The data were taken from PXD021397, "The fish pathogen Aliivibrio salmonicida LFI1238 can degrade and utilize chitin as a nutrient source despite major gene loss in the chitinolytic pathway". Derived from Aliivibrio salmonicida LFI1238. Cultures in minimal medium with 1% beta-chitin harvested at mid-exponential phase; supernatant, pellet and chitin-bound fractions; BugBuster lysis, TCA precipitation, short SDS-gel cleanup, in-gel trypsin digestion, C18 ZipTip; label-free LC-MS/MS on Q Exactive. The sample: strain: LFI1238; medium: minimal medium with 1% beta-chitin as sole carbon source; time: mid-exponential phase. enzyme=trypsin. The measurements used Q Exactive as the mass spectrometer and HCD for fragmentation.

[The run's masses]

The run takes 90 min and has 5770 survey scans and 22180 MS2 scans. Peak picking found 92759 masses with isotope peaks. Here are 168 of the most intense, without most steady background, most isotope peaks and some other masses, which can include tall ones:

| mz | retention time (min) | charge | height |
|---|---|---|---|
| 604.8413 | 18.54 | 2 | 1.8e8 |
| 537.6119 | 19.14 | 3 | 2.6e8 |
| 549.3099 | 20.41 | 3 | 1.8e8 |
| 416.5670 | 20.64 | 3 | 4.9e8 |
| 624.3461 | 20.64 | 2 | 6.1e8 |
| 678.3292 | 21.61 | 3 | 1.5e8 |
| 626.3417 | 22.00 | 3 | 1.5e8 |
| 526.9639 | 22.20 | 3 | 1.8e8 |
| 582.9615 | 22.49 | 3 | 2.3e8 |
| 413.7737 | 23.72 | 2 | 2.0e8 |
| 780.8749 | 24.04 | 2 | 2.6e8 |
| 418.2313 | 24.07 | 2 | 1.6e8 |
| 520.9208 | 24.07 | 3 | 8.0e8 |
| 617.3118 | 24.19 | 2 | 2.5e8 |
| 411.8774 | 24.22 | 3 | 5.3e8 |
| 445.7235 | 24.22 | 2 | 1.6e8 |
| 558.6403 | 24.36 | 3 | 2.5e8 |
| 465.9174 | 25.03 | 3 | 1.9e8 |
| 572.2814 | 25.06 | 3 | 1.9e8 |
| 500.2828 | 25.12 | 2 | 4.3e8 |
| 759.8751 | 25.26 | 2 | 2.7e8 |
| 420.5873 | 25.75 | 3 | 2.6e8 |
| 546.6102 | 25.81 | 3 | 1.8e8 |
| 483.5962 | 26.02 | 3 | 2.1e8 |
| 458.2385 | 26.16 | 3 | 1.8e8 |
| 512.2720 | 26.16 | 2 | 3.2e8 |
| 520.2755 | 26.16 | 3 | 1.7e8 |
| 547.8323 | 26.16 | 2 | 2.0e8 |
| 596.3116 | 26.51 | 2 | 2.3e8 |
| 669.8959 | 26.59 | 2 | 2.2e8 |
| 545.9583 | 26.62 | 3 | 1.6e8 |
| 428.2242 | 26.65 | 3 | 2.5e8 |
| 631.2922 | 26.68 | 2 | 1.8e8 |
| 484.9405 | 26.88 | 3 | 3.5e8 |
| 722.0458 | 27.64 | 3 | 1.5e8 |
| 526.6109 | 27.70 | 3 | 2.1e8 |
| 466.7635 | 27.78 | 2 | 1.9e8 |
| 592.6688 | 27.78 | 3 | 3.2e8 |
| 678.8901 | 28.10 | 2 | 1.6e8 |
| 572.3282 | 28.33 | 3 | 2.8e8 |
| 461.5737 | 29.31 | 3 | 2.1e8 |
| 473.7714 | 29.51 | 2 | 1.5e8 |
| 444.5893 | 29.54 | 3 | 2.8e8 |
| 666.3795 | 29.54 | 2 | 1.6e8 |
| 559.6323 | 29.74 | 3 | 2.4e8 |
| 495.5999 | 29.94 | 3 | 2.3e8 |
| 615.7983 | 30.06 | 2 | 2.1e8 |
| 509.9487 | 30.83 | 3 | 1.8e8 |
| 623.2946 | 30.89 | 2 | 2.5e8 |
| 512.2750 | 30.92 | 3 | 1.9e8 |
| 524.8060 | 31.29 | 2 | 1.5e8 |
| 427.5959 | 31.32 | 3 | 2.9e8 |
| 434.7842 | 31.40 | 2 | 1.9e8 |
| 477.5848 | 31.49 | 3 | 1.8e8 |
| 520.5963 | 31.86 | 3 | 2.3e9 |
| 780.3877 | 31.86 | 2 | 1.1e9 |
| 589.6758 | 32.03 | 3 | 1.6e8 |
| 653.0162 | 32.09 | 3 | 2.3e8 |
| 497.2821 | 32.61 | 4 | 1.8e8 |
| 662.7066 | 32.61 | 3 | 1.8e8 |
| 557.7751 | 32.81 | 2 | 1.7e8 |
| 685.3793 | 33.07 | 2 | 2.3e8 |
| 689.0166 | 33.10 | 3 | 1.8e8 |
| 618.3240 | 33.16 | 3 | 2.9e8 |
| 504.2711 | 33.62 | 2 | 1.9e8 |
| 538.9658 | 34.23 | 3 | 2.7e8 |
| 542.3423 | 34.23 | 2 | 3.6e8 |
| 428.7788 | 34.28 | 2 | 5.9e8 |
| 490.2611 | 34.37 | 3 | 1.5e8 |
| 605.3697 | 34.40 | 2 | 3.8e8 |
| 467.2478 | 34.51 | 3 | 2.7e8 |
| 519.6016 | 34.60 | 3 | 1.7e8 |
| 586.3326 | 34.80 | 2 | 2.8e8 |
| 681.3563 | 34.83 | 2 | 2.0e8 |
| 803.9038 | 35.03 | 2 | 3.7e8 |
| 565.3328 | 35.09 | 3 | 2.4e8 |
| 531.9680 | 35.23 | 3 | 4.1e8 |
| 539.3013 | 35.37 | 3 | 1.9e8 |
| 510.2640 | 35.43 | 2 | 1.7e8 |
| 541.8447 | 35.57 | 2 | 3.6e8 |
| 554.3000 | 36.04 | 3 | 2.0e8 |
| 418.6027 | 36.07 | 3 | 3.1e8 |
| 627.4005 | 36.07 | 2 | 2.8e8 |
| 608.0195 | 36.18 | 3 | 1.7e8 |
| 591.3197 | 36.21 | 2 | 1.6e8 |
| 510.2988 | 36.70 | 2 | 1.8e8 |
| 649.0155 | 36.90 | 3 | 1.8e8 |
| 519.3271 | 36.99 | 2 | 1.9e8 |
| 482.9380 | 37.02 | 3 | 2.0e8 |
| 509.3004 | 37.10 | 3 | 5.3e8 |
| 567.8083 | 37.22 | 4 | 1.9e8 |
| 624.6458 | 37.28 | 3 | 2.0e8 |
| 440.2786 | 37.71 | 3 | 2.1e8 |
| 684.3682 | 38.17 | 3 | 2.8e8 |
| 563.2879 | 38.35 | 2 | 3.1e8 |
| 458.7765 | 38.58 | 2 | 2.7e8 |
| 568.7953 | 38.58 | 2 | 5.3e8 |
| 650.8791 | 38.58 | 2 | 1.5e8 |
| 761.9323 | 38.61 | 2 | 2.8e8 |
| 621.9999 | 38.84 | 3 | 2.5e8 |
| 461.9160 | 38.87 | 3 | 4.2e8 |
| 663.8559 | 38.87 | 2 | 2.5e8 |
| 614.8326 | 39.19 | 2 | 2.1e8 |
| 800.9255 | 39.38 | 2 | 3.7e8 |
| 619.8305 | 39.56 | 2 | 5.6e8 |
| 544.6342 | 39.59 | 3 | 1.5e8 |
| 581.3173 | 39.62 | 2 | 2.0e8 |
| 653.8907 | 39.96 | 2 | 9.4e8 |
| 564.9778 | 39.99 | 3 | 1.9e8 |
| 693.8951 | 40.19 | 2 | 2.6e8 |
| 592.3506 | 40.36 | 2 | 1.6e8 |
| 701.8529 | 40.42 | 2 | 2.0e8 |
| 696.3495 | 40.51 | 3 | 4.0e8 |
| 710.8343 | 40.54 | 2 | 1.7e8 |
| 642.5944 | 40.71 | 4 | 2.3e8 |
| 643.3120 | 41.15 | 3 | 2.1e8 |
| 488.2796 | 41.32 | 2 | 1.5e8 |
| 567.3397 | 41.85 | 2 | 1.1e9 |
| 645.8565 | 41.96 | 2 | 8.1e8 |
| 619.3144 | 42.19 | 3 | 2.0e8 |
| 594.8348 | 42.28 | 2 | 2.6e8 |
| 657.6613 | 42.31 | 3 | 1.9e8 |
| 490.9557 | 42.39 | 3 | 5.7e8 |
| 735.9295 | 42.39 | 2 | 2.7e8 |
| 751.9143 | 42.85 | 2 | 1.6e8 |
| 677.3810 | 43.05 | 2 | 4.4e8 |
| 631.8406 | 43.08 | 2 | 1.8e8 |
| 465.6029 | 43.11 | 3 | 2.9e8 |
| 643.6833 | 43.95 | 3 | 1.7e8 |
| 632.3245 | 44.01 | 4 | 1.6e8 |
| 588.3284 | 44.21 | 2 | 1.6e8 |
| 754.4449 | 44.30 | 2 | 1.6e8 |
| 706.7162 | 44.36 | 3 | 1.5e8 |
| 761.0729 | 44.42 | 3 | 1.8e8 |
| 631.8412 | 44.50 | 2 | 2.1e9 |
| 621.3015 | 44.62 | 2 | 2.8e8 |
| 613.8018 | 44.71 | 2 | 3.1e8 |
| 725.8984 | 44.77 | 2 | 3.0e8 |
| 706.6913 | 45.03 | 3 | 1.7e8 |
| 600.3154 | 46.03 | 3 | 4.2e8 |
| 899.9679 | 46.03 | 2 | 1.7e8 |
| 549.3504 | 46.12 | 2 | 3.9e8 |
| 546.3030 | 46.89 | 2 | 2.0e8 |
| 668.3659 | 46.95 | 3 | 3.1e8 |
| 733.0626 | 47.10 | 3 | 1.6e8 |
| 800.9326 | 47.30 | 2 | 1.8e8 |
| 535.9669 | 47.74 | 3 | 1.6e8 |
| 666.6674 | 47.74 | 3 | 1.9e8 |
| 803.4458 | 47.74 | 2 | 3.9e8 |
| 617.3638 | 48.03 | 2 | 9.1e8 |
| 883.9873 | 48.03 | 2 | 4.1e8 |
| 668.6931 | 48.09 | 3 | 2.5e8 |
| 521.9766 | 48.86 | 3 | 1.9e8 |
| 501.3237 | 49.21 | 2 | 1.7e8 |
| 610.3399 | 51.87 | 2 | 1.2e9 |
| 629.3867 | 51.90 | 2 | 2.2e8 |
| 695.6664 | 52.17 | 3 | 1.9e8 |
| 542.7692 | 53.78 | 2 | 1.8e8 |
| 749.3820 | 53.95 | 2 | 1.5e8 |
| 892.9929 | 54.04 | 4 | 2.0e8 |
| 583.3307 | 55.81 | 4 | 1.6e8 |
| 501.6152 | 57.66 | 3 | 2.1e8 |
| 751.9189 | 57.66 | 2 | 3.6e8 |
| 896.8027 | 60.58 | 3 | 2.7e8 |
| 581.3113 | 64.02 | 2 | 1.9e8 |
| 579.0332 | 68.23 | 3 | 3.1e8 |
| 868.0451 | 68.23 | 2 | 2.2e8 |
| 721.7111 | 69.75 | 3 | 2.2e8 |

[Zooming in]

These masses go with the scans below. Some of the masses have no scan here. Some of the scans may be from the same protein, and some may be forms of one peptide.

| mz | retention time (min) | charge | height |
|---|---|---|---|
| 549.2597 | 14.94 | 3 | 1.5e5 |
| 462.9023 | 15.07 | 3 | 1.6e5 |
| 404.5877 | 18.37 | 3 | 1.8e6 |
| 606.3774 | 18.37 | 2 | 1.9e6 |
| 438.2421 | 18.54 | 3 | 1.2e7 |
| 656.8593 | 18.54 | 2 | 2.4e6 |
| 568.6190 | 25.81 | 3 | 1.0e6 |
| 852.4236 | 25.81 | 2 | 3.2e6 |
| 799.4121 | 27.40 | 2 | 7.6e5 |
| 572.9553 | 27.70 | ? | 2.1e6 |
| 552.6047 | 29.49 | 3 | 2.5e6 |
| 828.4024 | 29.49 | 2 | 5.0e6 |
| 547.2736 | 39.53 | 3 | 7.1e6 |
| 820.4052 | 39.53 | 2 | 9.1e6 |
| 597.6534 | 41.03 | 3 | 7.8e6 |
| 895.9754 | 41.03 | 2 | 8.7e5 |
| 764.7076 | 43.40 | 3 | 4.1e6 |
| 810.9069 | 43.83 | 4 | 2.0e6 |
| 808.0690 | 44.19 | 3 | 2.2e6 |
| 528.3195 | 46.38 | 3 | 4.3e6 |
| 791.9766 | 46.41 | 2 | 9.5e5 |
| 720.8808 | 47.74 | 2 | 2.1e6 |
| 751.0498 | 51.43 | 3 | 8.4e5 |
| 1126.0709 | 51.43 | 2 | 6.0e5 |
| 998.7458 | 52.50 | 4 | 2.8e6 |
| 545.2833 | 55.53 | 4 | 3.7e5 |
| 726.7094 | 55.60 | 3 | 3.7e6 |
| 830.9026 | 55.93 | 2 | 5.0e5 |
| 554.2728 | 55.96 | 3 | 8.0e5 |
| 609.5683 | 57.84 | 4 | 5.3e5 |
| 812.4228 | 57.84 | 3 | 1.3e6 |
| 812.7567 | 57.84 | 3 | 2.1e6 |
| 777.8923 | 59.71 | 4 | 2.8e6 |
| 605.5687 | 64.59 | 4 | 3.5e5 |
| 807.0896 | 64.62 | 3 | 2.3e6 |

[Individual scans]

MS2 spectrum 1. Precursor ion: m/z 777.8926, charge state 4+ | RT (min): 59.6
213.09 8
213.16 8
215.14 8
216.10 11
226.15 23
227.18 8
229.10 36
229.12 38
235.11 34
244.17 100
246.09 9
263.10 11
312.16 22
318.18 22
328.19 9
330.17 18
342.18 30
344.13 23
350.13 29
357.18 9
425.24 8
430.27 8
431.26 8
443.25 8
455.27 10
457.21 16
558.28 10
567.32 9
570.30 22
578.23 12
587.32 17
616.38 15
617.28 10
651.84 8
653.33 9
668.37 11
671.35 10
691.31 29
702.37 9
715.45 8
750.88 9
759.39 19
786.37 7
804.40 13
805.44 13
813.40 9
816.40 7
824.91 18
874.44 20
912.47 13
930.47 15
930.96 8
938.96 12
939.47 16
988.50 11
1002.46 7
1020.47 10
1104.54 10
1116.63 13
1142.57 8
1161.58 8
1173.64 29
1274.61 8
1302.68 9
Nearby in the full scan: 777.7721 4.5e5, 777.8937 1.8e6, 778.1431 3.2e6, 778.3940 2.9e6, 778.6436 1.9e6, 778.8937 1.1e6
Ranked matches: {"SFDPMIIDTLVEVMNTEGPTLHTHSVPK": "confident, 99%"}
Fragment matches:
mz,ion
213.09,internal DP
213.16,internal LV
215.14,internal TL
216.10,internal NT
226.15,y2-H2O+
227.18,internal II
229.10,internal PM
229.12,internal ID
235.11,b2+
244.17,y2+
246.09,internal MN
263.10,internal FD
312.16,internal IDT-H2O
328.19,internal VEV
330.17,internal IDT
342.18,internal PMI
344.13,internal DPM
350.13,b3+
430.27,y4+
443.25,internal IIDT
455.27,internal PMII
457.21,internal DPMI
567.32,y5+
570.30,internal PMIID
578.23,b5+
587.32,y11++
651.84,y12++
668.37,y6+
691.31,b6+
702.37,y13++
750.88,y14-NH3++
759.39,y14++
804.40,b7+
805.44,y7+
816.40,y15-NH3++
824.91,y15++
874.44,y16++
938.96,y17++
939.47,y17++ isotope
988.50,y18++
1002.46,b9-H2O+
1020.47,b9+
1173.64,y11+
1302.68,y12+

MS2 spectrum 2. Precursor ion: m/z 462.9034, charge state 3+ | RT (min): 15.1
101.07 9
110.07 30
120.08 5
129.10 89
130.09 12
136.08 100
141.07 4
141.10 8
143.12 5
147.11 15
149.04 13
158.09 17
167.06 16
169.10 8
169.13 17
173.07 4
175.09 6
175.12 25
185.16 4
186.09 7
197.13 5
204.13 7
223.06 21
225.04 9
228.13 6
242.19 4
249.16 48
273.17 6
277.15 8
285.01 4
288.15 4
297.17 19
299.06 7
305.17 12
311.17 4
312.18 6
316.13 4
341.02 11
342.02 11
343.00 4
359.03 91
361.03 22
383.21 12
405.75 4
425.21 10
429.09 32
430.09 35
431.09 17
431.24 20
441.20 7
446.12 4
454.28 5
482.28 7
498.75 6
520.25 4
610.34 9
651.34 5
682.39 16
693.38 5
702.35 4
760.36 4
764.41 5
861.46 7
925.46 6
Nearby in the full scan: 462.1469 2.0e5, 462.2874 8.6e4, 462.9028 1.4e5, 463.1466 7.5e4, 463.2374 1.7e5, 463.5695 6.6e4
Ranked matches: {"YLNAPAM[Oxidation]QVAHR": "confident, 99%"}
Fragment matches:
mz,ion
101.07,Q immonium
110.07,H immonium
136.08,Y immonium
158.09,y1-NH3+
175.12,y1+
249.16,a2+
277.15,b2+
312.18,y2+
316.13,internal PAM[Oxidation]
383.21,y3+
482.28,y4+
498.75,y9++
610.34,y5+
693.38,y6-CH4SO+
764.41,y7-CH4SO+
861.46,y8-CH4SO+
925.46,y8+

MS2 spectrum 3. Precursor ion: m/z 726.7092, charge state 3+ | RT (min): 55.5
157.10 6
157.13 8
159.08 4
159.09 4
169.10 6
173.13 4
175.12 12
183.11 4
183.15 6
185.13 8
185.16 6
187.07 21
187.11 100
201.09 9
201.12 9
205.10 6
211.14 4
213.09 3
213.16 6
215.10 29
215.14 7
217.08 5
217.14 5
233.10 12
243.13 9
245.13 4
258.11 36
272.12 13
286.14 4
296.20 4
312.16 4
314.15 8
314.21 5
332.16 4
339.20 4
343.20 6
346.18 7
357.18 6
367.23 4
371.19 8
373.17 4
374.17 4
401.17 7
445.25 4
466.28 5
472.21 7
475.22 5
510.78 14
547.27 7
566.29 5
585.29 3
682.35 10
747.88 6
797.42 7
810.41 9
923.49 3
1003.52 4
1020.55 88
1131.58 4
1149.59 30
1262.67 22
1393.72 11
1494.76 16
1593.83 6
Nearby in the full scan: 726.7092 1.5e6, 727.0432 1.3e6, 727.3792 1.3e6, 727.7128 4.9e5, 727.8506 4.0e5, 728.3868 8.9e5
Ranked matches: {"DVGEAIVTMLEPIQSEYKR": "confident, 99%"}
Fragment matches:
mz,ion
157.10,internal VG
157.13,internal AI-CO
159.08,internal GE-CO
173.13,internal VT-CO
175.12,y1+
183.11,internal VT-H2O
183.15,internal PI-CO
185.13,internal AI
185.16,internal IV-CO
187.07,internal GE
187.11,a2+
201.09,internal EA
201.12,internal VT
205.10,internal TM-CO
211.14,internal PI
213.16,internal IV
215.10,b2+
215.14,internal LE-CO
217.08,internal SE
217.14,internal ML-CO
233.10,internal TM
243.13,internal LE
245.13,internal ML
258.11,internal GEA
272.12,b3+
286.14,internal VGE
296.20,internal IVT-H2O
314.15,internal VTM-H2O
314.21,internal IVT
332.16,internal VTM
339.20,internal PIQ
346.18,internal TML
357.18,internal VGEA
371.19,internal GEAI
373.17,a4+
374.17,internal MLE
401.17,b4+
445.25,internal IVTM
466.28,y3+
472.21,b5+
475.22,internal TMLE
510.78,y8++
566.29,y9-H2O++
585.29,b6+
682.35,y5+
747.88,y12++
797.42,y13++
810.41,y6+
923.49,y7+
1003.52,y8-NH3+
1020.55,y8+
1131.58,y9-H2O+
1149.59,y9+
1262.67,y10+
1393.72,y11+
1494.76,y12+
1593.83,y13+

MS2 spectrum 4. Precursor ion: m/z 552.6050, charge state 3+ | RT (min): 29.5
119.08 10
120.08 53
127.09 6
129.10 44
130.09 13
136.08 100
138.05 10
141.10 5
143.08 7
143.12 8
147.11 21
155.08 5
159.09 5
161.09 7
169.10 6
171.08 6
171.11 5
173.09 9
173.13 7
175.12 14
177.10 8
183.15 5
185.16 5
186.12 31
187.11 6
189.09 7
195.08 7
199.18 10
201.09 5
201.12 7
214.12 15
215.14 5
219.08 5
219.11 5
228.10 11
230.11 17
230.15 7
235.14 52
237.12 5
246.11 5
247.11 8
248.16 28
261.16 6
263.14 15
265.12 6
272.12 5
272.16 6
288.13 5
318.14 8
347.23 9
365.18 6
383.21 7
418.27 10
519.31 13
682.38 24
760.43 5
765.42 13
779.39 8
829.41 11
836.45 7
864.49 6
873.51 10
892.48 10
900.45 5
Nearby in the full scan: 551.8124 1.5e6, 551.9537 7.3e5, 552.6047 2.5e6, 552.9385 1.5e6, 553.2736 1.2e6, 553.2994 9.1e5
Ranked matches: {"VYTSGFTAM[Oxidation]YTAVTK": "confident, 99%"}
Fragment matches:
mz,ion
120.08,F immonium
129.10,y1-H2O+
130.09,y1-NH3+
136.08,Y immonium
143.12,internal AV-CO
147.11,y1+
155.08,internal TA-H2O
161.09,internal TS-CO
171.08,internal TS-H2O
171.11,internal AV
173.09,internal TA
189.09,internal TS
201.12,y4-NH3++
219.08,internal AM[Oxidation]
228.10,internal TSG-H2O
230.15,y2-H2O+
235.14,a2+
237.12,internal YT-CO
246.11,internal TSG
247.11,internal YT-H2O
248.16,y2+
263.14,b2+
265.12,internal YT
272.16,internal TAV
347.23,y3+
418.27,y4+
519.31,y5+
682.38,y6+
765.42,y7-CH4SO+
829.41,y7+
836.45,y8-CH4SO+
900.45,y8+

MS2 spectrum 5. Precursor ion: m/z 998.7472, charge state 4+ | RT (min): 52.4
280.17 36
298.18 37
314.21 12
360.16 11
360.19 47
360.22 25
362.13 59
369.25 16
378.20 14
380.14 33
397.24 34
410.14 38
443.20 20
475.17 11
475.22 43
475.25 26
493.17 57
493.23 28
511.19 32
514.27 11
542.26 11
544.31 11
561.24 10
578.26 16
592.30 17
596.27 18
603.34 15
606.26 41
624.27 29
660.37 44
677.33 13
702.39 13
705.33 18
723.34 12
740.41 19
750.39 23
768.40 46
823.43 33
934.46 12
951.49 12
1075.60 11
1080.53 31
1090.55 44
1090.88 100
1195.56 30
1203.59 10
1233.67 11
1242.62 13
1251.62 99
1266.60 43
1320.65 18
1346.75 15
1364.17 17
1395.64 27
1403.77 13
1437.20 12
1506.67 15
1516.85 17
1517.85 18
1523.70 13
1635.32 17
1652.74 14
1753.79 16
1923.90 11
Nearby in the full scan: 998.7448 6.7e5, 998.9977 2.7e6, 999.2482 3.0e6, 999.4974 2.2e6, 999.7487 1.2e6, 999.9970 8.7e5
Ranked matches: {"MDYTLVPTVVFSHPPIGTIGLTEQEADEQYGKDNVK": "confident, 99%"}
Fragment matches:
mz,ion
280.17,internal VPT-H2O
298.18,internal VPT
314.21,internal TLV
360.19,internal YTL-H2O
360.22,y3+
362.13,internal DYT-H2O
378.20,internal YTL
380.14,internal DYT
397.24,internal VPTV
410.14,b3+
475.25,y4+
493.17,b4-H2O+
493.23,internal DYTL
511.19,b4+
544.31,internal PTVVF
596.27,a5+
603.34,y5+
606.26,b5-H2O+
624.27,b5+
660.37,y6+
705.33,b6-H2O+
723.34,b6+
823.43,y7+
934.46,y8-NH3+
951.49,y8+
1080.53,y9+
1090.55,y30+++
1090.88,y30+++ isotope
1195.56,y10+
1242.62,y23-H2O++
1251.62,y23++
1266.60,y11+
1395.64,y12+
1437.20,y26++
1506.67,y13-NH3+
1523.70,y13+
1635.32,y30++
1652.74,y14+
1753.79,y15+
1923.90,y17+

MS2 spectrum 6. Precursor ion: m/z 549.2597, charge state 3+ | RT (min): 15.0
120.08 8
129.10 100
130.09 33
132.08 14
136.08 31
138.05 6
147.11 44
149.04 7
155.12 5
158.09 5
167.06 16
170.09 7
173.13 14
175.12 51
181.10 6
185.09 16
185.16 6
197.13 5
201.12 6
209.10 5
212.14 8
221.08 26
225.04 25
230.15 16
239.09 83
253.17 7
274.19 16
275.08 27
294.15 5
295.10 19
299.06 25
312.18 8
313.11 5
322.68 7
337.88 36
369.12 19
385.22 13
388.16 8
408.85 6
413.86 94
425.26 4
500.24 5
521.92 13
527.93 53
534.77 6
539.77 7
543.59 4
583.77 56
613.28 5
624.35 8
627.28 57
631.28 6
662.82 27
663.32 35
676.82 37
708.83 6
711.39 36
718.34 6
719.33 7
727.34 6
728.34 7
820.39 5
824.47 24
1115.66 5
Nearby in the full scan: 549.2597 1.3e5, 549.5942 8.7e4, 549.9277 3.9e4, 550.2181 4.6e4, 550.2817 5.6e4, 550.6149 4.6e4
Ranked matches: {"IRDDRTYMDSVM[Oxidation]K": "confident, 99%"}
Fragment matches:
mz,ion
129.10,y1-H2O+
130.09,y1-NH3+
136.08,Y immonium
147.11,y1+
230.15,y2-CH4SO+
253.17,b2-NH3+
294.15,y2+
385.22,b3+
500.24,b4+
527.93,prec-CH4SO+++
543.59,prec-NH3+++
583.77,b9++
627.28,b10++
631.28,y10++
676.82,b11++
Probable second peptide in the scan: NC[Carbamidomethyl]LSQAIHR, 2+, precursor 549.78. Ions: y1+ 175.12, b2+ 275.08, y2+ 312.18, b3+ 388.16, y3+ 425.26, y5+ 624.35, y6+ 711.39, y7+ 824.47

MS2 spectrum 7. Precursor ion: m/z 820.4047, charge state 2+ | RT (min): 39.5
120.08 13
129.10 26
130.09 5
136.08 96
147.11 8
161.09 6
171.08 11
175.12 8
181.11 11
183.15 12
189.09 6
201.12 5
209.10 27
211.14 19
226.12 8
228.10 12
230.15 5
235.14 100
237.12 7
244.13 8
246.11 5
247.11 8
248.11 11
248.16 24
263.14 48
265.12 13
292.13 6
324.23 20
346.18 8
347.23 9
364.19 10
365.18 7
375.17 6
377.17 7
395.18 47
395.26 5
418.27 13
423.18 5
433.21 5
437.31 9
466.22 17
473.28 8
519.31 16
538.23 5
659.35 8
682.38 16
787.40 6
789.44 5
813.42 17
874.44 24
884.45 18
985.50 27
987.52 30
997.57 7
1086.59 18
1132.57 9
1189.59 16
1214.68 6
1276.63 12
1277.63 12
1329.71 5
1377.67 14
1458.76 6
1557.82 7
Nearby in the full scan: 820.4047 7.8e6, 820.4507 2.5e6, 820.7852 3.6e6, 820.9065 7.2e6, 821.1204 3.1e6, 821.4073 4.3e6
Relative to scan 4, this peptide measures about 16.00 Da lighter. Shared peaks include scan 4's b2+, y1+, y2+, y3+, y4+, y5+ and y6+. Moved by the same mass: that scan's y7+ to 813.42, y8+ to 884.45.
Ranked matches: {"VYTSGFTAMYTAVTK": "confident, 99%"}
Fragment matches:
mz,ion
120.08,F immonium
129.10,y1-H2O+
130.09,y1-NH3+
136.08,Y immonium
147.11,y1+
161.09,internal TS-CO
171.08,internal TS-H2O
189.09,internal TS
201.12,internal VT
228.10,internal TSG-H2O
230.15,y2-H2O+
235.14,a2+
237.12,internal YT-CO
246.11,internal TSG
247.11,internal YT-H2O
248.16,y2+
263.14,b2+
265.12,internal YT
292.13,internal SGF
346.18,b3-H2O+
347.23,y3+
364.19,b3+
418.27,y4+
433.21,b4-H2O+
519.31,y5+
682.38,y6+
813.42,y7+
884.45,y8+
985.50,y9+
1132.57,y10+
1189.59,y11+
1276.63,y12+
1277.63,y12+ isotope
1377.67,y13+
Probable second peptide in the scan: AWHAPIIIVEDKVISQGEALNR, 3+, precursor 820.45. Ions: y1+ 175.12, b3+ 395.18, b4+ 466.22, y4+ 473.28, y6+ 659.35, y7+ 787.40, b7+ 789.44, y8+ 874.44, y9+ 987.52, y10+ 1086.59, y11+ 1214.68, y12+ 1329.71, y13+ 1458.76, y14+ 1557.82

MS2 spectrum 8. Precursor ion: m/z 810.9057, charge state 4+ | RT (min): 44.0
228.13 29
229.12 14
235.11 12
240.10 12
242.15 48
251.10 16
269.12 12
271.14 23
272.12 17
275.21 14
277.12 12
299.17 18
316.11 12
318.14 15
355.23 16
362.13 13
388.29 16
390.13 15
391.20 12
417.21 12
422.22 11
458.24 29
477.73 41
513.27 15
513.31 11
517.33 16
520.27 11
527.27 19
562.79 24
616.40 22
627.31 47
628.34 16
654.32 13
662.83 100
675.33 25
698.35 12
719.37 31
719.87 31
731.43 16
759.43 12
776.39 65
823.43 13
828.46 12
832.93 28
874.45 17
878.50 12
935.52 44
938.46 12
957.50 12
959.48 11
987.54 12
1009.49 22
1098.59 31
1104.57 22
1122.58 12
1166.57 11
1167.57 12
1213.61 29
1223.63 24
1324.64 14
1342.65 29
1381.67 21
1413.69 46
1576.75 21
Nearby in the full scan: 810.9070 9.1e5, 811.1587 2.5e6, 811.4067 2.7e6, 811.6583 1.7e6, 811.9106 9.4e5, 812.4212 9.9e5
Ranked matches: {"KVM[Oxidation]WHGAQVAEAINLYAEDYGFDVELKK": "confident, 99%"}
Fragment matches:
mz,ion
228.13,internal QV
229.12,internal VE
235.11,internal YA
272.12,internal AEA
275.21,y2+
299.17,internal AQV
316.11,internal AED
388.29,y3+
391.20,internal NLY
477.73,b8++
517.33,y4+
527.27,b9++
562.79,b10++
616.40,y5+
627.31,b11++
654.32,b12-NH3++
662.83,b12++
698.35,b5+
719.37,b13++
719.87,b13++ isotope
731.43,y6+
776.39,b14++
832.93,b15++
878.50,y7+
935.52,y8+
1098.59,y9+
1213.61,y10+
1324.64,b12+
1342.65,y11+
1413.69,y12+
1576.75,y13+

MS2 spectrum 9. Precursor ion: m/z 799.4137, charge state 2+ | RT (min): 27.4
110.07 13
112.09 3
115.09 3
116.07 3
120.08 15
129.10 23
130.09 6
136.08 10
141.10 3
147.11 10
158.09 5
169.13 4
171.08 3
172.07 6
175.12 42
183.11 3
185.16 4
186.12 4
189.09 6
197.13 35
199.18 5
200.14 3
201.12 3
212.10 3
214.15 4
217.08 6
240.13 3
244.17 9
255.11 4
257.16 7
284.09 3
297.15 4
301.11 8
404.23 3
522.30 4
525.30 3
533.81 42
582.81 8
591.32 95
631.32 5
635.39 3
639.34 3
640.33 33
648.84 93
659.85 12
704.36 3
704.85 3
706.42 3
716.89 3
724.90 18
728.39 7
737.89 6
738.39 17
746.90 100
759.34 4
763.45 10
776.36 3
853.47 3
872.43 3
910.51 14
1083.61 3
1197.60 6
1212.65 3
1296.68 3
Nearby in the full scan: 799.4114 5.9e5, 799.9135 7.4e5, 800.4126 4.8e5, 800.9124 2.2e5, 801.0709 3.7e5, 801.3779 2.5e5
Ranked matches: no peptide assigned

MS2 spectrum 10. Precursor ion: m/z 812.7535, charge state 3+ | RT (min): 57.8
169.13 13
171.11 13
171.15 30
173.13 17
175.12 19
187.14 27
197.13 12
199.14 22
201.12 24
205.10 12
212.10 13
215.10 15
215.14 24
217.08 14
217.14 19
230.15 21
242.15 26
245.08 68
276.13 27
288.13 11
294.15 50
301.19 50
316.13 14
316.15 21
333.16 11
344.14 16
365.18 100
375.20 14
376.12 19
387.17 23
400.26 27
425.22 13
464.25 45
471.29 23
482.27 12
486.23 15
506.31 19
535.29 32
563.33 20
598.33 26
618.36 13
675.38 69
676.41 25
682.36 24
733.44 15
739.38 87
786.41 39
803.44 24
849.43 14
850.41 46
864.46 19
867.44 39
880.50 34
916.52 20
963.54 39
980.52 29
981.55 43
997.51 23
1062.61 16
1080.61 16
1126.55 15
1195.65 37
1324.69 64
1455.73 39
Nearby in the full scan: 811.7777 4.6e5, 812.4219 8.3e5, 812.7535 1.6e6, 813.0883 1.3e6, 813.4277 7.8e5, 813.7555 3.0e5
Ranked matches: {"VVGLHGIGFTVDEMIQGFAVAM[Oxidation]K via the M+1 peak": "confident, 99%"}
Fragment matches:
mz,ion
171.11,internal GL
171.15,a2+
173.13,internal TV-CO
199.14,b2+
201.12,internal TV
205.10,internal GF
215.10,internal VD
217.08,internal DE-CO
230.15,y2-CH4SO+
242.15,internal IQ
245.08,internal DE
276.13,internal GFA
294.15,y2+
301.19,y3-CH4SO+
316.15,internal TVD
333.16,internal QGF
344.14,internal VDE
365.18,y3+
375.20,internal GIGF
376.12,internal DEM
400.26,y4-CH4SO+
464.25,y4+
471.29,y5-CH4SO+
482.27,b10-H2O++
506.31,b5+
535.29,y5+
563.33,b6+
598.33,b12++
618.36,y6-CH4SO+
675.38,y7-CH4SO+
676.41,b7+
682.36,y6+
733.44,b8+
739.38,y7+
803.44,y8-CH4SO+
850.41,y8-NH3+
867.44,y8+
880.50,b9+
916.52,y9-CH4SO+
963.54,b10-H2O+
980.52,y9+
981.55,b10+
1062.61,b11-H2O+
1080.61,b11+
1195.65,b12+
1324.69,b13+
1455.73,b14+

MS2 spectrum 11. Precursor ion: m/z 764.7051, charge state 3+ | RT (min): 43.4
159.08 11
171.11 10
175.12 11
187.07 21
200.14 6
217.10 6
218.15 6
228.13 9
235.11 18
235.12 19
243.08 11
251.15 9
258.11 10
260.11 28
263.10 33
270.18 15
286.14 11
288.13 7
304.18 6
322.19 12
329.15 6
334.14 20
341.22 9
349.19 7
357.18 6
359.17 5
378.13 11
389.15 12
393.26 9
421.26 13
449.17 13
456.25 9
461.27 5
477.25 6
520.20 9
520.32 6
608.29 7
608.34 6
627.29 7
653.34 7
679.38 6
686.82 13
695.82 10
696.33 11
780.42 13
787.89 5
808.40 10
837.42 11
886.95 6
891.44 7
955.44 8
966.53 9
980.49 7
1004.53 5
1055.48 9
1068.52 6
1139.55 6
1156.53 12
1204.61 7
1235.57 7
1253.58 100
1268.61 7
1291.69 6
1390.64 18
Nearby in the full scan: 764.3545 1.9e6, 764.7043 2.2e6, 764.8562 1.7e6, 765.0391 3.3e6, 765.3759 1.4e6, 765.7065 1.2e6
Ranked matches: {"ADFDAVVAIHPTGSEEFVTMR": "confident, 99%"}
Fragment matches:
mz,ion
159.08,a2+
175.12,y1+
187.07,b2+
270.18,internal AVV
286.14,internal DAV
322.19,internal AIH
334.14,b3+
341.22,internal AVVA
378.13,internal DFD
421.26,internal VAIH
449.17,b4+
520.20,b5+
627.29,y11++
653.34,y5+
686.82,y12-H2O++
695.82,y12++
696.33,y12++ isotope
787.89,y14++
837.42,y15++
886.95,y16++
1055.48,y9+
1156.53,y10+
1235.57,y11-H2O+
1253.58,y11+
1390.64,y12+
Probable second peptide in the scan: VGAFTLVAKDPEVSVTAFSQVK, 3+, precursor 765.09. Ions: b3+ 228.13, y4+ 461.27, y5+ 608.34, y6+ 679.38, y7+ 780.42, y9+ 966.53, y12+ 1291.69

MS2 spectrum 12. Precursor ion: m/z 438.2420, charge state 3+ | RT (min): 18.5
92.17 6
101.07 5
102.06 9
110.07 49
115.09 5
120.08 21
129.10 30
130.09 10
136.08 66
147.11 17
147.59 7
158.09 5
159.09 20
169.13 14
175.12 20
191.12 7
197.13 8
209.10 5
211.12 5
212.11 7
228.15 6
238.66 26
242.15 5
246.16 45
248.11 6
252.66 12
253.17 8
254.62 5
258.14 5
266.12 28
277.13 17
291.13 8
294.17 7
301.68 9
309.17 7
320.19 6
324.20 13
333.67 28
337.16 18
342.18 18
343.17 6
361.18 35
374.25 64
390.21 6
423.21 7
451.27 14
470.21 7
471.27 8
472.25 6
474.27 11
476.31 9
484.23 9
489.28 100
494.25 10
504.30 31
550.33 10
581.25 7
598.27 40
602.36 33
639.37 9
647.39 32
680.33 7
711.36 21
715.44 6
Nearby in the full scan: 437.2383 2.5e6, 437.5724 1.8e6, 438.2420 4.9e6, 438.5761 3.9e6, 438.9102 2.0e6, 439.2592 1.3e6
Ranked matches: {"AGHAFNLLDARK": "confident, 99%"}
Fragment matches:
mz,ion
101.07,a2+
110.07,H immonium
120.08,F immonium
129.10,y1-H2O+
130.09,y1-NH3+
147.11,y1+
209.10,internal HA
228.15,internal AR
248.11,b3-H2O+
266.12,b3+
291.13,b6-NH3++
301.68,y5++
309.17,a4+
337.16,b4+
343.17,internal DAR
374.25,y3+
470.21,internal HAFN
471.27,y4-H2O+
472.25,y4-NH3+
484.23,b5+
489.28,y4+
581.25,b6-NH3+
598.27,b6+
602.36,y5+
711.36,b7+
715.44,y6+
Probable second peptide in the scan: LRPHYPVLYR, 3+, precursor 438.59. Ions: y1+ 175.12, y3+ 451.27, b4+ 504.30, y4+ 550.33, y5+ 647.39

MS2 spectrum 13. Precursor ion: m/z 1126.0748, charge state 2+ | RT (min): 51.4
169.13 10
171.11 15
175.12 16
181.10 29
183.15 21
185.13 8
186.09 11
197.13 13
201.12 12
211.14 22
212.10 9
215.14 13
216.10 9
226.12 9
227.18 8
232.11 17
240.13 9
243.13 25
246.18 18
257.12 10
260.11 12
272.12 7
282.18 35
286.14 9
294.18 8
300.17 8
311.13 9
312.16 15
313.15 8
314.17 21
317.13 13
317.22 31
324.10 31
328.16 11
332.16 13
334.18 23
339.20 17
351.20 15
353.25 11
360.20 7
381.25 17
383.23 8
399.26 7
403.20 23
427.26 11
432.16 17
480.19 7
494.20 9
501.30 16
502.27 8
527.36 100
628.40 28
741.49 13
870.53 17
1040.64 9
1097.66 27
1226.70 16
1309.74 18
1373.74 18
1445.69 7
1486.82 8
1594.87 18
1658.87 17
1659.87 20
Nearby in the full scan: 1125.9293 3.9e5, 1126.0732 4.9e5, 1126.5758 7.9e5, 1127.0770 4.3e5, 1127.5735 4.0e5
Ranked matches: {"GIYC[Carbamidomethyl]VGDIM[Oxidation]EGGIELTPIAVK": "confident, 99%"}
Fragment matches:
mz,ion
171.11,b2+
246.18,y2+
272.12,internal VGD
282.18,internal PIA
286.14,internal GDI
317.13,internal C[Carbamidomethyl]VG
317.22,y3+
334.18,b3+
381.25,internal PIAV
383.23,internal TPIA
432.16,internal C[Carbamidomethyl]VGD
480.19,internal YC[Carbamidomethyl]VG
494.20,b4+
527.36,y5+
628.40,y6+
741.49,y7+
870.53,y8+
1040.64,y10+
1097.66,y11+
1226.70,y12+
1309.74,y13-CH4SO+
1373.74,y13+
1486.82,y14+
1594.87,y16-CH4SO+
1658.87,y16+
1659.87,y16+ isotope

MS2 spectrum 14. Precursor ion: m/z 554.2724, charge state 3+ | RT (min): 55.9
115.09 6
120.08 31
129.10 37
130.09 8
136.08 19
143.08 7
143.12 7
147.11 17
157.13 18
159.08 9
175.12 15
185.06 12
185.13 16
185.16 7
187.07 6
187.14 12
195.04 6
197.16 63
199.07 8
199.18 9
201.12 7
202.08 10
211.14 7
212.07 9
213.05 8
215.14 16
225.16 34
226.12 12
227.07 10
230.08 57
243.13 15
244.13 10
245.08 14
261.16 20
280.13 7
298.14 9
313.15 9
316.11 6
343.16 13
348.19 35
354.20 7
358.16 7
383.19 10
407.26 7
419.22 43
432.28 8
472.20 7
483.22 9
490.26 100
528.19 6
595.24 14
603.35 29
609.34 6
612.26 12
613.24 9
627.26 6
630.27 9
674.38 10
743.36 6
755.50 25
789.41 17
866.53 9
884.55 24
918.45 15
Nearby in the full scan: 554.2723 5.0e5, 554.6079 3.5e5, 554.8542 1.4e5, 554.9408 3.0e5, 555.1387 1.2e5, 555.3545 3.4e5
Ranked matches: {"DNLESAIEDAIAASNK": "confident, 99%"}
Fragment matches:
mz,ion
115.09,internal AA-CO
129.10,y1-H2O+
130.09,y1-NH3+
143.08,internal AA
147.11,y1+
157.13,internal AI-CO
159.08,internal SA
185.13,internal AI
187.07,internal DA
202.08,a2+
212.07,b2-H2O+
213.05,b2-NH3+
215.14,internal LE-CO
227.07,internal ED-H2O
230.08,b2+
243.13,internal LE
244.13,y2-NH3+
245.08,internal ED
261.16,y2+
316.11,internal EDA
343.16,b3+
348.19,y3+
358.16,internal IED
419.22,y4+
472.20,b4+
490.26,y5+
603.35,y6+
612.26,b6-H2O+
613.24,b6-NH3+
630.27,b6+
674.38,y7+
743.36,b7+
789.41,y8+
918.45,y9+

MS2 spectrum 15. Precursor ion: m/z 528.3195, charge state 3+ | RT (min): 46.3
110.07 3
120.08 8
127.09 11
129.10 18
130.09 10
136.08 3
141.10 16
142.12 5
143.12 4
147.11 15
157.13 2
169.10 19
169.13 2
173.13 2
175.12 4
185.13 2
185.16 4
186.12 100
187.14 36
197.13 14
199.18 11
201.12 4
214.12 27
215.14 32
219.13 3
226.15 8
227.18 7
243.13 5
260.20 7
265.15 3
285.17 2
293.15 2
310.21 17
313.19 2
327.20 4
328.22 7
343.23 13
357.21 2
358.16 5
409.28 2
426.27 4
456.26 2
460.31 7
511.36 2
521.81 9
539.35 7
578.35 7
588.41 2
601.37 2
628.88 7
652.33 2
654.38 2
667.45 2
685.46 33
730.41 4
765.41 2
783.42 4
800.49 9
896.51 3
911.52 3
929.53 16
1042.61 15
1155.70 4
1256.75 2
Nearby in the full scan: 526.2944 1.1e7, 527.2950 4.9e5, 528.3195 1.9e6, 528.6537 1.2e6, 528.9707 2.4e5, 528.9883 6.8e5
Ranked matches: {"NVITLLEDPKSILK": "confident, 99%"}
Fragment matches:
mz,ion
129.10,y1-H2O+
130.09,y1-NH3+
147.11,y1+
173.13,internal SI-CO
186.12,a2+
187.14,y3++
197.13,internal IT-H2O
199.18,internal LL-CO
201.12,internal SI
214.12,b2+
215.14,internal IT
226.15,internal PK
227.18,internal LL
243.13,internal LE
260.20,y2+
310.21,internal ITL-H2O
313.19,internal PKS
327.20,b3+
328.22,internal ITL
343.23,y6++
358.16,internal LED
426.27,internal PKSI
456.26,y8-H2O++
460.31,y4+
521.81,y9++
539.35,internal PKSIL
578.35,y10++
588.41,y5+
628.88,y11++
667.45,y6-H2O+
685.46,y6+
800.49,y7+
911.52,y8-H2O+
929.53,y8+
1042.61,y9+
1155.70,y10+
1256.75,y11+

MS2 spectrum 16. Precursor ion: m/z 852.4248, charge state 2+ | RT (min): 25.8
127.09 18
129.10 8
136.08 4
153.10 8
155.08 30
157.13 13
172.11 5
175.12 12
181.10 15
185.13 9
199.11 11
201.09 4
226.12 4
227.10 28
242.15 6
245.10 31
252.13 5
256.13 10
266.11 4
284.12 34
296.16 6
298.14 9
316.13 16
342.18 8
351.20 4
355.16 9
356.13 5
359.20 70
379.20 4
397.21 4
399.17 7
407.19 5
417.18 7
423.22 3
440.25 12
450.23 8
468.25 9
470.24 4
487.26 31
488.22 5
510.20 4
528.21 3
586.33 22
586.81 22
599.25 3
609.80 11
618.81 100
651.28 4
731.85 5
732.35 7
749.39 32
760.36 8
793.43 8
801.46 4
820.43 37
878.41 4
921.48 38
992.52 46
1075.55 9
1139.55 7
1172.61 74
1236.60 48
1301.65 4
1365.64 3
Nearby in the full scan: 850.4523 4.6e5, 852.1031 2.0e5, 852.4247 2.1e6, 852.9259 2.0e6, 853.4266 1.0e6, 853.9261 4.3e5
Ranked matches: {"ALGPEPM[Oxidation]ATAYVQPSR": "confident, 99%"}
Fragment matches:
mz,ion
127.09,internal GP-CO
136.08,Y immonium
155.08,internal GP
157.13,a2+
175.12,y1+
185.13,b2+
199.11,internal PE-CO
226.12,internal QP
227.10,internal PE
242.15,b3+
245.10,internal PM[Oxidation]
266.11,internal GPE-H2O
284.12,internal GPE
316.13,internal PM[Oxidation]A
342.18,y3-NH3+
359.20,y3+
397.21,internal LGPE
407.19,internal ATAY
417.18,internal PM[Oxidation]AT
440.25,a5+
450.23,b5-H2O+
468.25,b5+
470.24,y4-NH3+
487.26,y4+
488.22,internal PM[Oxidation]ATA
586.33,y5+
586.81,y11-CH4SO++
609.80,y11-H2O++
618.81,y11++
651.28,internal PM[Oxidation]ATAY
731.85,y13++
732.35,y13++ isotope
749.39,y6+
760.36,y14++
820.43,y7+
921.48,y8+
992.52,y9+
1075.55,y10-CH4SO+
1139.55,y10+
1172.61,y11-CH4SO+
1236.60,y11+
1301.65,y12-CH4SO+
1365.64,y12+

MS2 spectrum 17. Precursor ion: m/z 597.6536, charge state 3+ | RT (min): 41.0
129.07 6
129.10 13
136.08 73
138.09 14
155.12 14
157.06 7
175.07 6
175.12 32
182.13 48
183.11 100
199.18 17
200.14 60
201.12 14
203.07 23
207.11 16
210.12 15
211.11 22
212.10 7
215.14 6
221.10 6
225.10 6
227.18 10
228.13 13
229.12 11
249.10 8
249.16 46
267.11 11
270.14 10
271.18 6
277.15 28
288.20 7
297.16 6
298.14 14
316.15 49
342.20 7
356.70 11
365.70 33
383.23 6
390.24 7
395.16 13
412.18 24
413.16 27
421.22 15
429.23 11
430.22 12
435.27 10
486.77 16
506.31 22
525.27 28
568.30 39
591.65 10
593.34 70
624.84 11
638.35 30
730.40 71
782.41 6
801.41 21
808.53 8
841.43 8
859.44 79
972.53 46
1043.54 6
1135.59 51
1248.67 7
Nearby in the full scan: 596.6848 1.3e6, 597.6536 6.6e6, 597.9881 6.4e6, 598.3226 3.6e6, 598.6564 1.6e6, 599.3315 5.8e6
Ranked matches: {"QVSDLIYIEHSAFIR": "confident, 99%"}
Fragment matches:
mz,ion
136.08,Y immonium
175.07,internal SD-CO
175.12,y1+
199.18,internal LI-CO
200.14,a2+
201.12,internal DL-CO
203.07,internal SD
210.12,b2-H2O+
211.11,b2-NH3+
225.10,internal HS
227.18,internal LI
228.13,b2+
229.12,internal DL
249.10,internal EH-H2O
249.16,internal IY-CO
267.11,internal EH
271.18,y2-NH3+
277.15,internal IY
288.20,y2+
297.16,b3-H2O+
298.14,b3-NH3+
316.15,internal SDL
342.20,internal DLI
356.70,y6-H2O++
365.70,y6++
390.24,internal LIY
412.18,b4-H2O+
413.16,b4-NH3+
421.22,y7-H2O++
429.23,internal SDLI
430.22,y7++
435.27,y3+
486.77,y8++
506.31,y4+
525.27,b5-H2O+
568.30,y9++
591.65,prec-H2O+++
593.34,y5+
624.84,y10++
638.35,b6-H2O+
730.40,y6+
782.41,y13++
801.41,b7-H2O+
841.43,y7-H2O+
859.44,y7+
972.53,y8+
1043.54,b9-H2O+
1135.59,y9+
1248.67,y10+

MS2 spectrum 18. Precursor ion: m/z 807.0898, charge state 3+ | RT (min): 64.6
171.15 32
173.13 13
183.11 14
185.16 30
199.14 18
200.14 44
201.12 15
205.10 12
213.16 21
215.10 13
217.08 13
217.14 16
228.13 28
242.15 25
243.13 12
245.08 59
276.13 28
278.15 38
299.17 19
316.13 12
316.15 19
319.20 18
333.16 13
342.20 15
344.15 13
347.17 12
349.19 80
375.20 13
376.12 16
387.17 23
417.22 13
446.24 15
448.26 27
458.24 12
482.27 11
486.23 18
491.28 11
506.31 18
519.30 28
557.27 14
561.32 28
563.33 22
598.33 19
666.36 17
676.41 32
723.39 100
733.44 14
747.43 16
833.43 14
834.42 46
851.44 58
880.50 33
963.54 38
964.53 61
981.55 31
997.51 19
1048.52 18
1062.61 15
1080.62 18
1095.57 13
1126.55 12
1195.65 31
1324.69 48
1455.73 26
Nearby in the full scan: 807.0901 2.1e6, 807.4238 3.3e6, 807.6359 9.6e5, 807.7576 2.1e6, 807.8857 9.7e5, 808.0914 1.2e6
Ranked matches: {"VVGLHGIGFTVDEMIQGFAVAMK": "confident, 99%"}
Fragment matches:
mz,ion
171.15,a2+
173.13,internal TV-CO
183.11,internal TV-H2O
199.14,b2+
201.12,internal TV
205.10,internal GF
215.10,internal VD
217.08,internal DE-CO
228.13,internal GIG
242.15,internal IQ
245.08,internal DE
276.13,internal GFA
278.15,y2+
299.17,internal IQG
316.15,internal TVD
333.16,internal QGF
344.15,internal VDE
349.19,y3+
375.20,internal GIGF
376.12,internal DEM
446.24,internal IQGF
448.26,y4+
482.27,b10-H2O++
491.28,b10++
506.31,b5+
519.30,y5+
563.33,b6+
598.33,b12++
666.36,y6+
676.41,b7+
723.39,y7+
733.44,b8+
834.42,y8-NH3+
851.44,y8+
880.50,b9+
963.54,b10-H2O+
964.53,y9+
981.55,b10+
1062.61,b11-H2O+
1080.62,b11+
1095.57,y10+
1195.65,b12+
1324.69,b13+
1455.73,b14+

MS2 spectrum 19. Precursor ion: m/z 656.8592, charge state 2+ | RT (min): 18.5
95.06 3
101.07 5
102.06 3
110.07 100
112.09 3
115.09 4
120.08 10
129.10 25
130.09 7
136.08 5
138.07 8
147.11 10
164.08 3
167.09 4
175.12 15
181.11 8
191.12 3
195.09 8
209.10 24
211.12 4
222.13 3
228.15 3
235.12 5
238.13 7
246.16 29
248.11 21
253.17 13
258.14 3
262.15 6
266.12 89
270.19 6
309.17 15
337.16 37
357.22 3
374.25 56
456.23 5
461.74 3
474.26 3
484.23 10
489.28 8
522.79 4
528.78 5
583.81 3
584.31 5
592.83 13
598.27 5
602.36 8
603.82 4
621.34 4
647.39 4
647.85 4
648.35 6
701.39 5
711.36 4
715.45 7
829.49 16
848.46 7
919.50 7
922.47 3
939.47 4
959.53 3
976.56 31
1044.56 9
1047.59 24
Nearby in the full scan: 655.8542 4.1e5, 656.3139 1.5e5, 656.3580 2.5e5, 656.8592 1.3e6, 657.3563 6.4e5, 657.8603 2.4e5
The same neutral mass as scan 12, at another charge and at about the same time. The peaks in common include that scan's b5+, b6+, b7+, y1+, y3+, y4+, y5+ and y6+.
Ranked matches: {"AGHAFNLLDARK": "confident, 99%"}
Fragment matches:
mz,ion
101.07,a2+
110.07,H immonium
112.09,R-NH3 immonium
120.08,F immonium
129.10,y1-H2O+
130.09,y1-NH3+
147.11,y1+
167.09,internal GH-CO
181.11,internal HA-CO
195.09,internal GH
209.10,internal HA
228.15,internal AR
238.13,a3+
248.11,b3-H2O+
266.12,b3+
309.17,a4+
337.16,b4+
357.22,y3-NH3+
374.25,y3+
456.23,a5+
484.23,b5+
489.28,y4+
583.81,b11++
584.31,y10-NH3++
592.83,y10++
598.27,b6+
602.36,y5+
621.34,y11++
647.85,prec-H2O++
648.35,prec-NH3++
711.36,b7+
715.45,y6+
829.49,y7+
939.47,b9+
959.53,y8-NH3+
976.56,y8+
1047.59,y9+

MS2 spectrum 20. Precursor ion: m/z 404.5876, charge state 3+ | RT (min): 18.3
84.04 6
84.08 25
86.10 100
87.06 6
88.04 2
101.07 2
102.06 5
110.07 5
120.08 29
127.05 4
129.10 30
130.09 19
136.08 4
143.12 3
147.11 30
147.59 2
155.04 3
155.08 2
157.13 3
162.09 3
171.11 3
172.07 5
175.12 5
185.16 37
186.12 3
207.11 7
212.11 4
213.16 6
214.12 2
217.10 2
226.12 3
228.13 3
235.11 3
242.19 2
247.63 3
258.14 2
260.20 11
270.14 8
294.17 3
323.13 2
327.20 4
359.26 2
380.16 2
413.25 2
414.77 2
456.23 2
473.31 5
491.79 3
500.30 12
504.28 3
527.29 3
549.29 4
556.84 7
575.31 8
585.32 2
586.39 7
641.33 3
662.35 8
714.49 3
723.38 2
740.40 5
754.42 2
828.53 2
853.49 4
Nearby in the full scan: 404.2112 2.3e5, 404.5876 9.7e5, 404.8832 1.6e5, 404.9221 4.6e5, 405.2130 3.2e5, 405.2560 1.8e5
Ranked matches: {"VLGNNKINVIK": "confident, 99%"}
Fragment matches:
mz,ion
84.08,K-NH3 immonium
86.10,L/I immonium
87.06,N immonium
129.10,y1-H2O+
130.09,y1-NH3+
143.12,internal LG-CO
147.11,y1+
171.11,internal LG
172.07,internal GN
185.16,a2+
186.12,internal NV-CO
213.16,b2+
214.12,internal NV
228.13,internal IN
242.19,a3+
260.20,y2+
327.20,internal INV
359.26,y3+
414.77,y7++
473.31,y4+
491.79,y9-NH3++
500.30,y9++
556.84,y10++
586.39,y5+
714.49,y6+
828.53,y7+
853.49,b8+

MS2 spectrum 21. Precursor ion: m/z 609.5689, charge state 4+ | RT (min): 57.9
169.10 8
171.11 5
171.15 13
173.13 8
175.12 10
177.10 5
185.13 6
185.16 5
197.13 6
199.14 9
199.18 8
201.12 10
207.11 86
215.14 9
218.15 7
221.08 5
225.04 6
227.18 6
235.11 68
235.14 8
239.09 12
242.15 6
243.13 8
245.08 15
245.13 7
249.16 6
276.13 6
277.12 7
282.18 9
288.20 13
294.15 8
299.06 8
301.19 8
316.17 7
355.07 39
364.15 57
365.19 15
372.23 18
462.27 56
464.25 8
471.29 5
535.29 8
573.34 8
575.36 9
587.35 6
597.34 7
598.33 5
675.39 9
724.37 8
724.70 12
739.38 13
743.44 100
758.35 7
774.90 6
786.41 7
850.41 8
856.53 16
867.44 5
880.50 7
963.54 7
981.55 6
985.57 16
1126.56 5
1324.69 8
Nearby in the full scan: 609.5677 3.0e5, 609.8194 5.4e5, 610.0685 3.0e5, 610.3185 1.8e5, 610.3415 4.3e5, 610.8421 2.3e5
Against scan 18, the neutral mass is about 16.00 Da heavier. Recurring here: scan 18's b2+, b9+, b10+, b12++ and b13+. Moved by the same mass: scan 18's y2+ to 294.15, y3+ to 365.19, y4+ to 464.25, y5+ to 535.29, y7+ to 739.38.
Ranked matches: {"VVGLHGIGFTVDEMIQGFAVAM[Oxidation]K": "probable, 90%"}
Fragment matches:
mz,ion
171.15,a2+
199.14,b2+
277.12,y2-NH3+
294.15,y2+
301.19,y3-CH4SO+
365.19,y3+
464.25,y4+
471.29,y5-CH4SO+
535.29,y5+
598.33,b12++
739.38,y7+
850.41,y8-NH3+
867.44,y8+
880.50,b9+
963.54,b10-H2O+
981.55,b10+
1324.69,b13+
Probable second peptide in the scan: SFELPALPFAK, 2+, precursor 610.34. Ions: y2+ 218.15, b2+ 235.11, b3+ 364.15, y4+ 462.27, y5+ 575.36, y7+ 743.44, y8+ 856.53, y9+ 985.57

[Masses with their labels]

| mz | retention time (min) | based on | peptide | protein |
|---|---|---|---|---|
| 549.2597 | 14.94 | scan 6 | IRDDRTYMDSVM[Oxidation]K | trpS |
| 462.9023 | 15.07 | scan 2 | YLNAPAM[Oxidation]QVAHR | purT |
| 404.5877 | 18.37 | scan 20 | VLGNNKINVIK | gor |
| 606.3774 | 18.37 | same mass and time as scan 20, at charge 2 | VLGNNKINVIK | gor |
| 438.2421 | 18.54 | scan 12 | AGHAFNLLDARK | glyQ |
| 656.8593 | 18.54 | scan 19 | AGHAFNLLDARK | glyQ |
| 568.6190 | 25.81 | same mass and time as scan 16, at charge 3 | ALGPEPM[Oxidation]ATAYVQPSR | glyQ |
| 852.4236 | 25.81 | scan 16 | ALGPEPM[Oxidation]ATAYVQPSR | glyQ |
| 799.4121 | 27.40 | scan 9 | not assigned | - |
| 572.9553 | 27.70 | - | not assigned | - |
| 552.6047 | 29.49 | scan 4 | VYTSGFTAM[Oxidation]YTAVTK | gor |
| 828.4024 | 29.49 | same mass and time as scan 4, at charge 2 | VYTSGFTAM[Oxidation]YTAVTK | gor |
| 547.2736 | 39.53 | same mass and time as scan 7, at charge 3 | VYTSGFTAMYTAVTK | gor |
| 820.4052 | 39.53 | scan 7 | VYTSGFTAMYTAVTK | gor |
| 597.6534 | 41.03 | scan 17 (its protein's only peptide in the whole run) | QVSDLIYIEHSAFIR | Co-chaperone DjlA N-terminal domain-containing protein (B6ENB6) (rests on one peptide) |
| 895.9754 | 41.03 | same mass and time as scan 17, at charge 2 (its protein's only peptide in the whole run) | QVSDLIYIEHSAFIR | Co-chaperone DjlA N-terminal domain-containing protein (B6ENB6) (rests on one peptide) |
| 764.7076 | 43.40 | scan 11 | ADFDAVVAIHPTGSEEFVTMR | gor |
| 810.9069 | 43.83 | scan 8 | KVM[Oxidation]WHGAQVAEAINLYAEDYGFDVELKK | gor |
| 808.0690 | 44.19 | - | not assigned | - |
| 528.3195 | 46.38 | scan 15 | NVITLLEDPKSILK | trpS |
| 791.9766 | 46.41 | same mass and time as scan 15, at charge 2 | NVITLLEDPKSILK | trpS |
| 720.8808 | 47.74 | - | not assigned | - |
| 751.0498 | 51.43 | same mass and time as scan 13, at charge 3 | GIYC[Carbamidomethyl]VGDIM[Oxidation]EGGIELTPIAVK | gor |
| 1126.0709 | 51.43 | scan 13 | GIYC[Carbamidomethyl]VGDIM[Oxidation]EGGIELTPIAVK | gor |
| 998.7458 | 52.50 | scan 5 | MDYTLVPTVVFSHPPIGTIGLTEQEADEQYGKDNVK | gor |
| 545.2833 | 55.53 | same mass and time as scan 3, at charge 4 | DVGEAIVTMLEPIQSEYKR | trpS |
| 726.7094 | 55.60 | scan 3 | DVGEAIVTMLEPIQSEYKR | trpS |
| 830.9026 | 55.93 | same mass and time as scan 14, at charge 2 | DNLESAIEDAIAASNK | purT |
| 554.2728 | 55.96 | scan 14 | DNLESAIEDAIAASNK | purT |
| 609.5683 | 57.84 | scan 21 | VVGLHGIGFTVDEMIQGFAVAM[Oxidation]K | gor |
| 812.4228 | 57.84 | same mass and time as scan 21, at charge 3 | VVGLHGIGFTVDEMIQGFAVAM[Oxidation]K | gor |
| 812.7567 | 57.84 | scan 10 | VVGLHGIGFTVDEMIQGFAVAM[Oxidation]K via the M+1 peak | gor |
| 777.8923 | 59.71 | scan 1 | SFDPMIIDTLVEVMNTEGPTLHTHSVPK | gor |
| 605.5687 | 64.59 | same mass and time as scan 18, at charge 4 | VVGLHGIGFTVDEMIQGFAVAMK | gor |
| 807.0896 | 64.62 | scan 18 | VVGLHGIGFTVDEMIQGFAVAMK | gor |

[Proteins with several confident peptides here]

- Scans 1, 4, 5, 7, 8, 10, 11, 13, 18, 20 and 21: 8 peptides of Glutathione reductase (gor, B6EP79). These scans cover residues 51-78, 102-112, 205-232, 297-317, 335-385, 403-425 and 431-451 of its 451 residues.
- Scans 2 and 14: 2 peptides of Formate-dependent phosphoribosylglycinamide formyltransferase (purT, B6EMI5). These scans cover residues 42-53 and 371-386 of its 391 residues.
- Scans 3, 6 and 15: 3 peptides of Tryptophan--tRNA ligase (trpS, B6EM49). These scans cover residues 208-221 and 280-311 of its 338 residues.
- Scans 12, 16 and 19: 2 peptides of Glycine--tRNA ligase alpha subunit (glyQ, B6EGT2). These scans cover residues 48-63 and 251-262 of its 310 residues.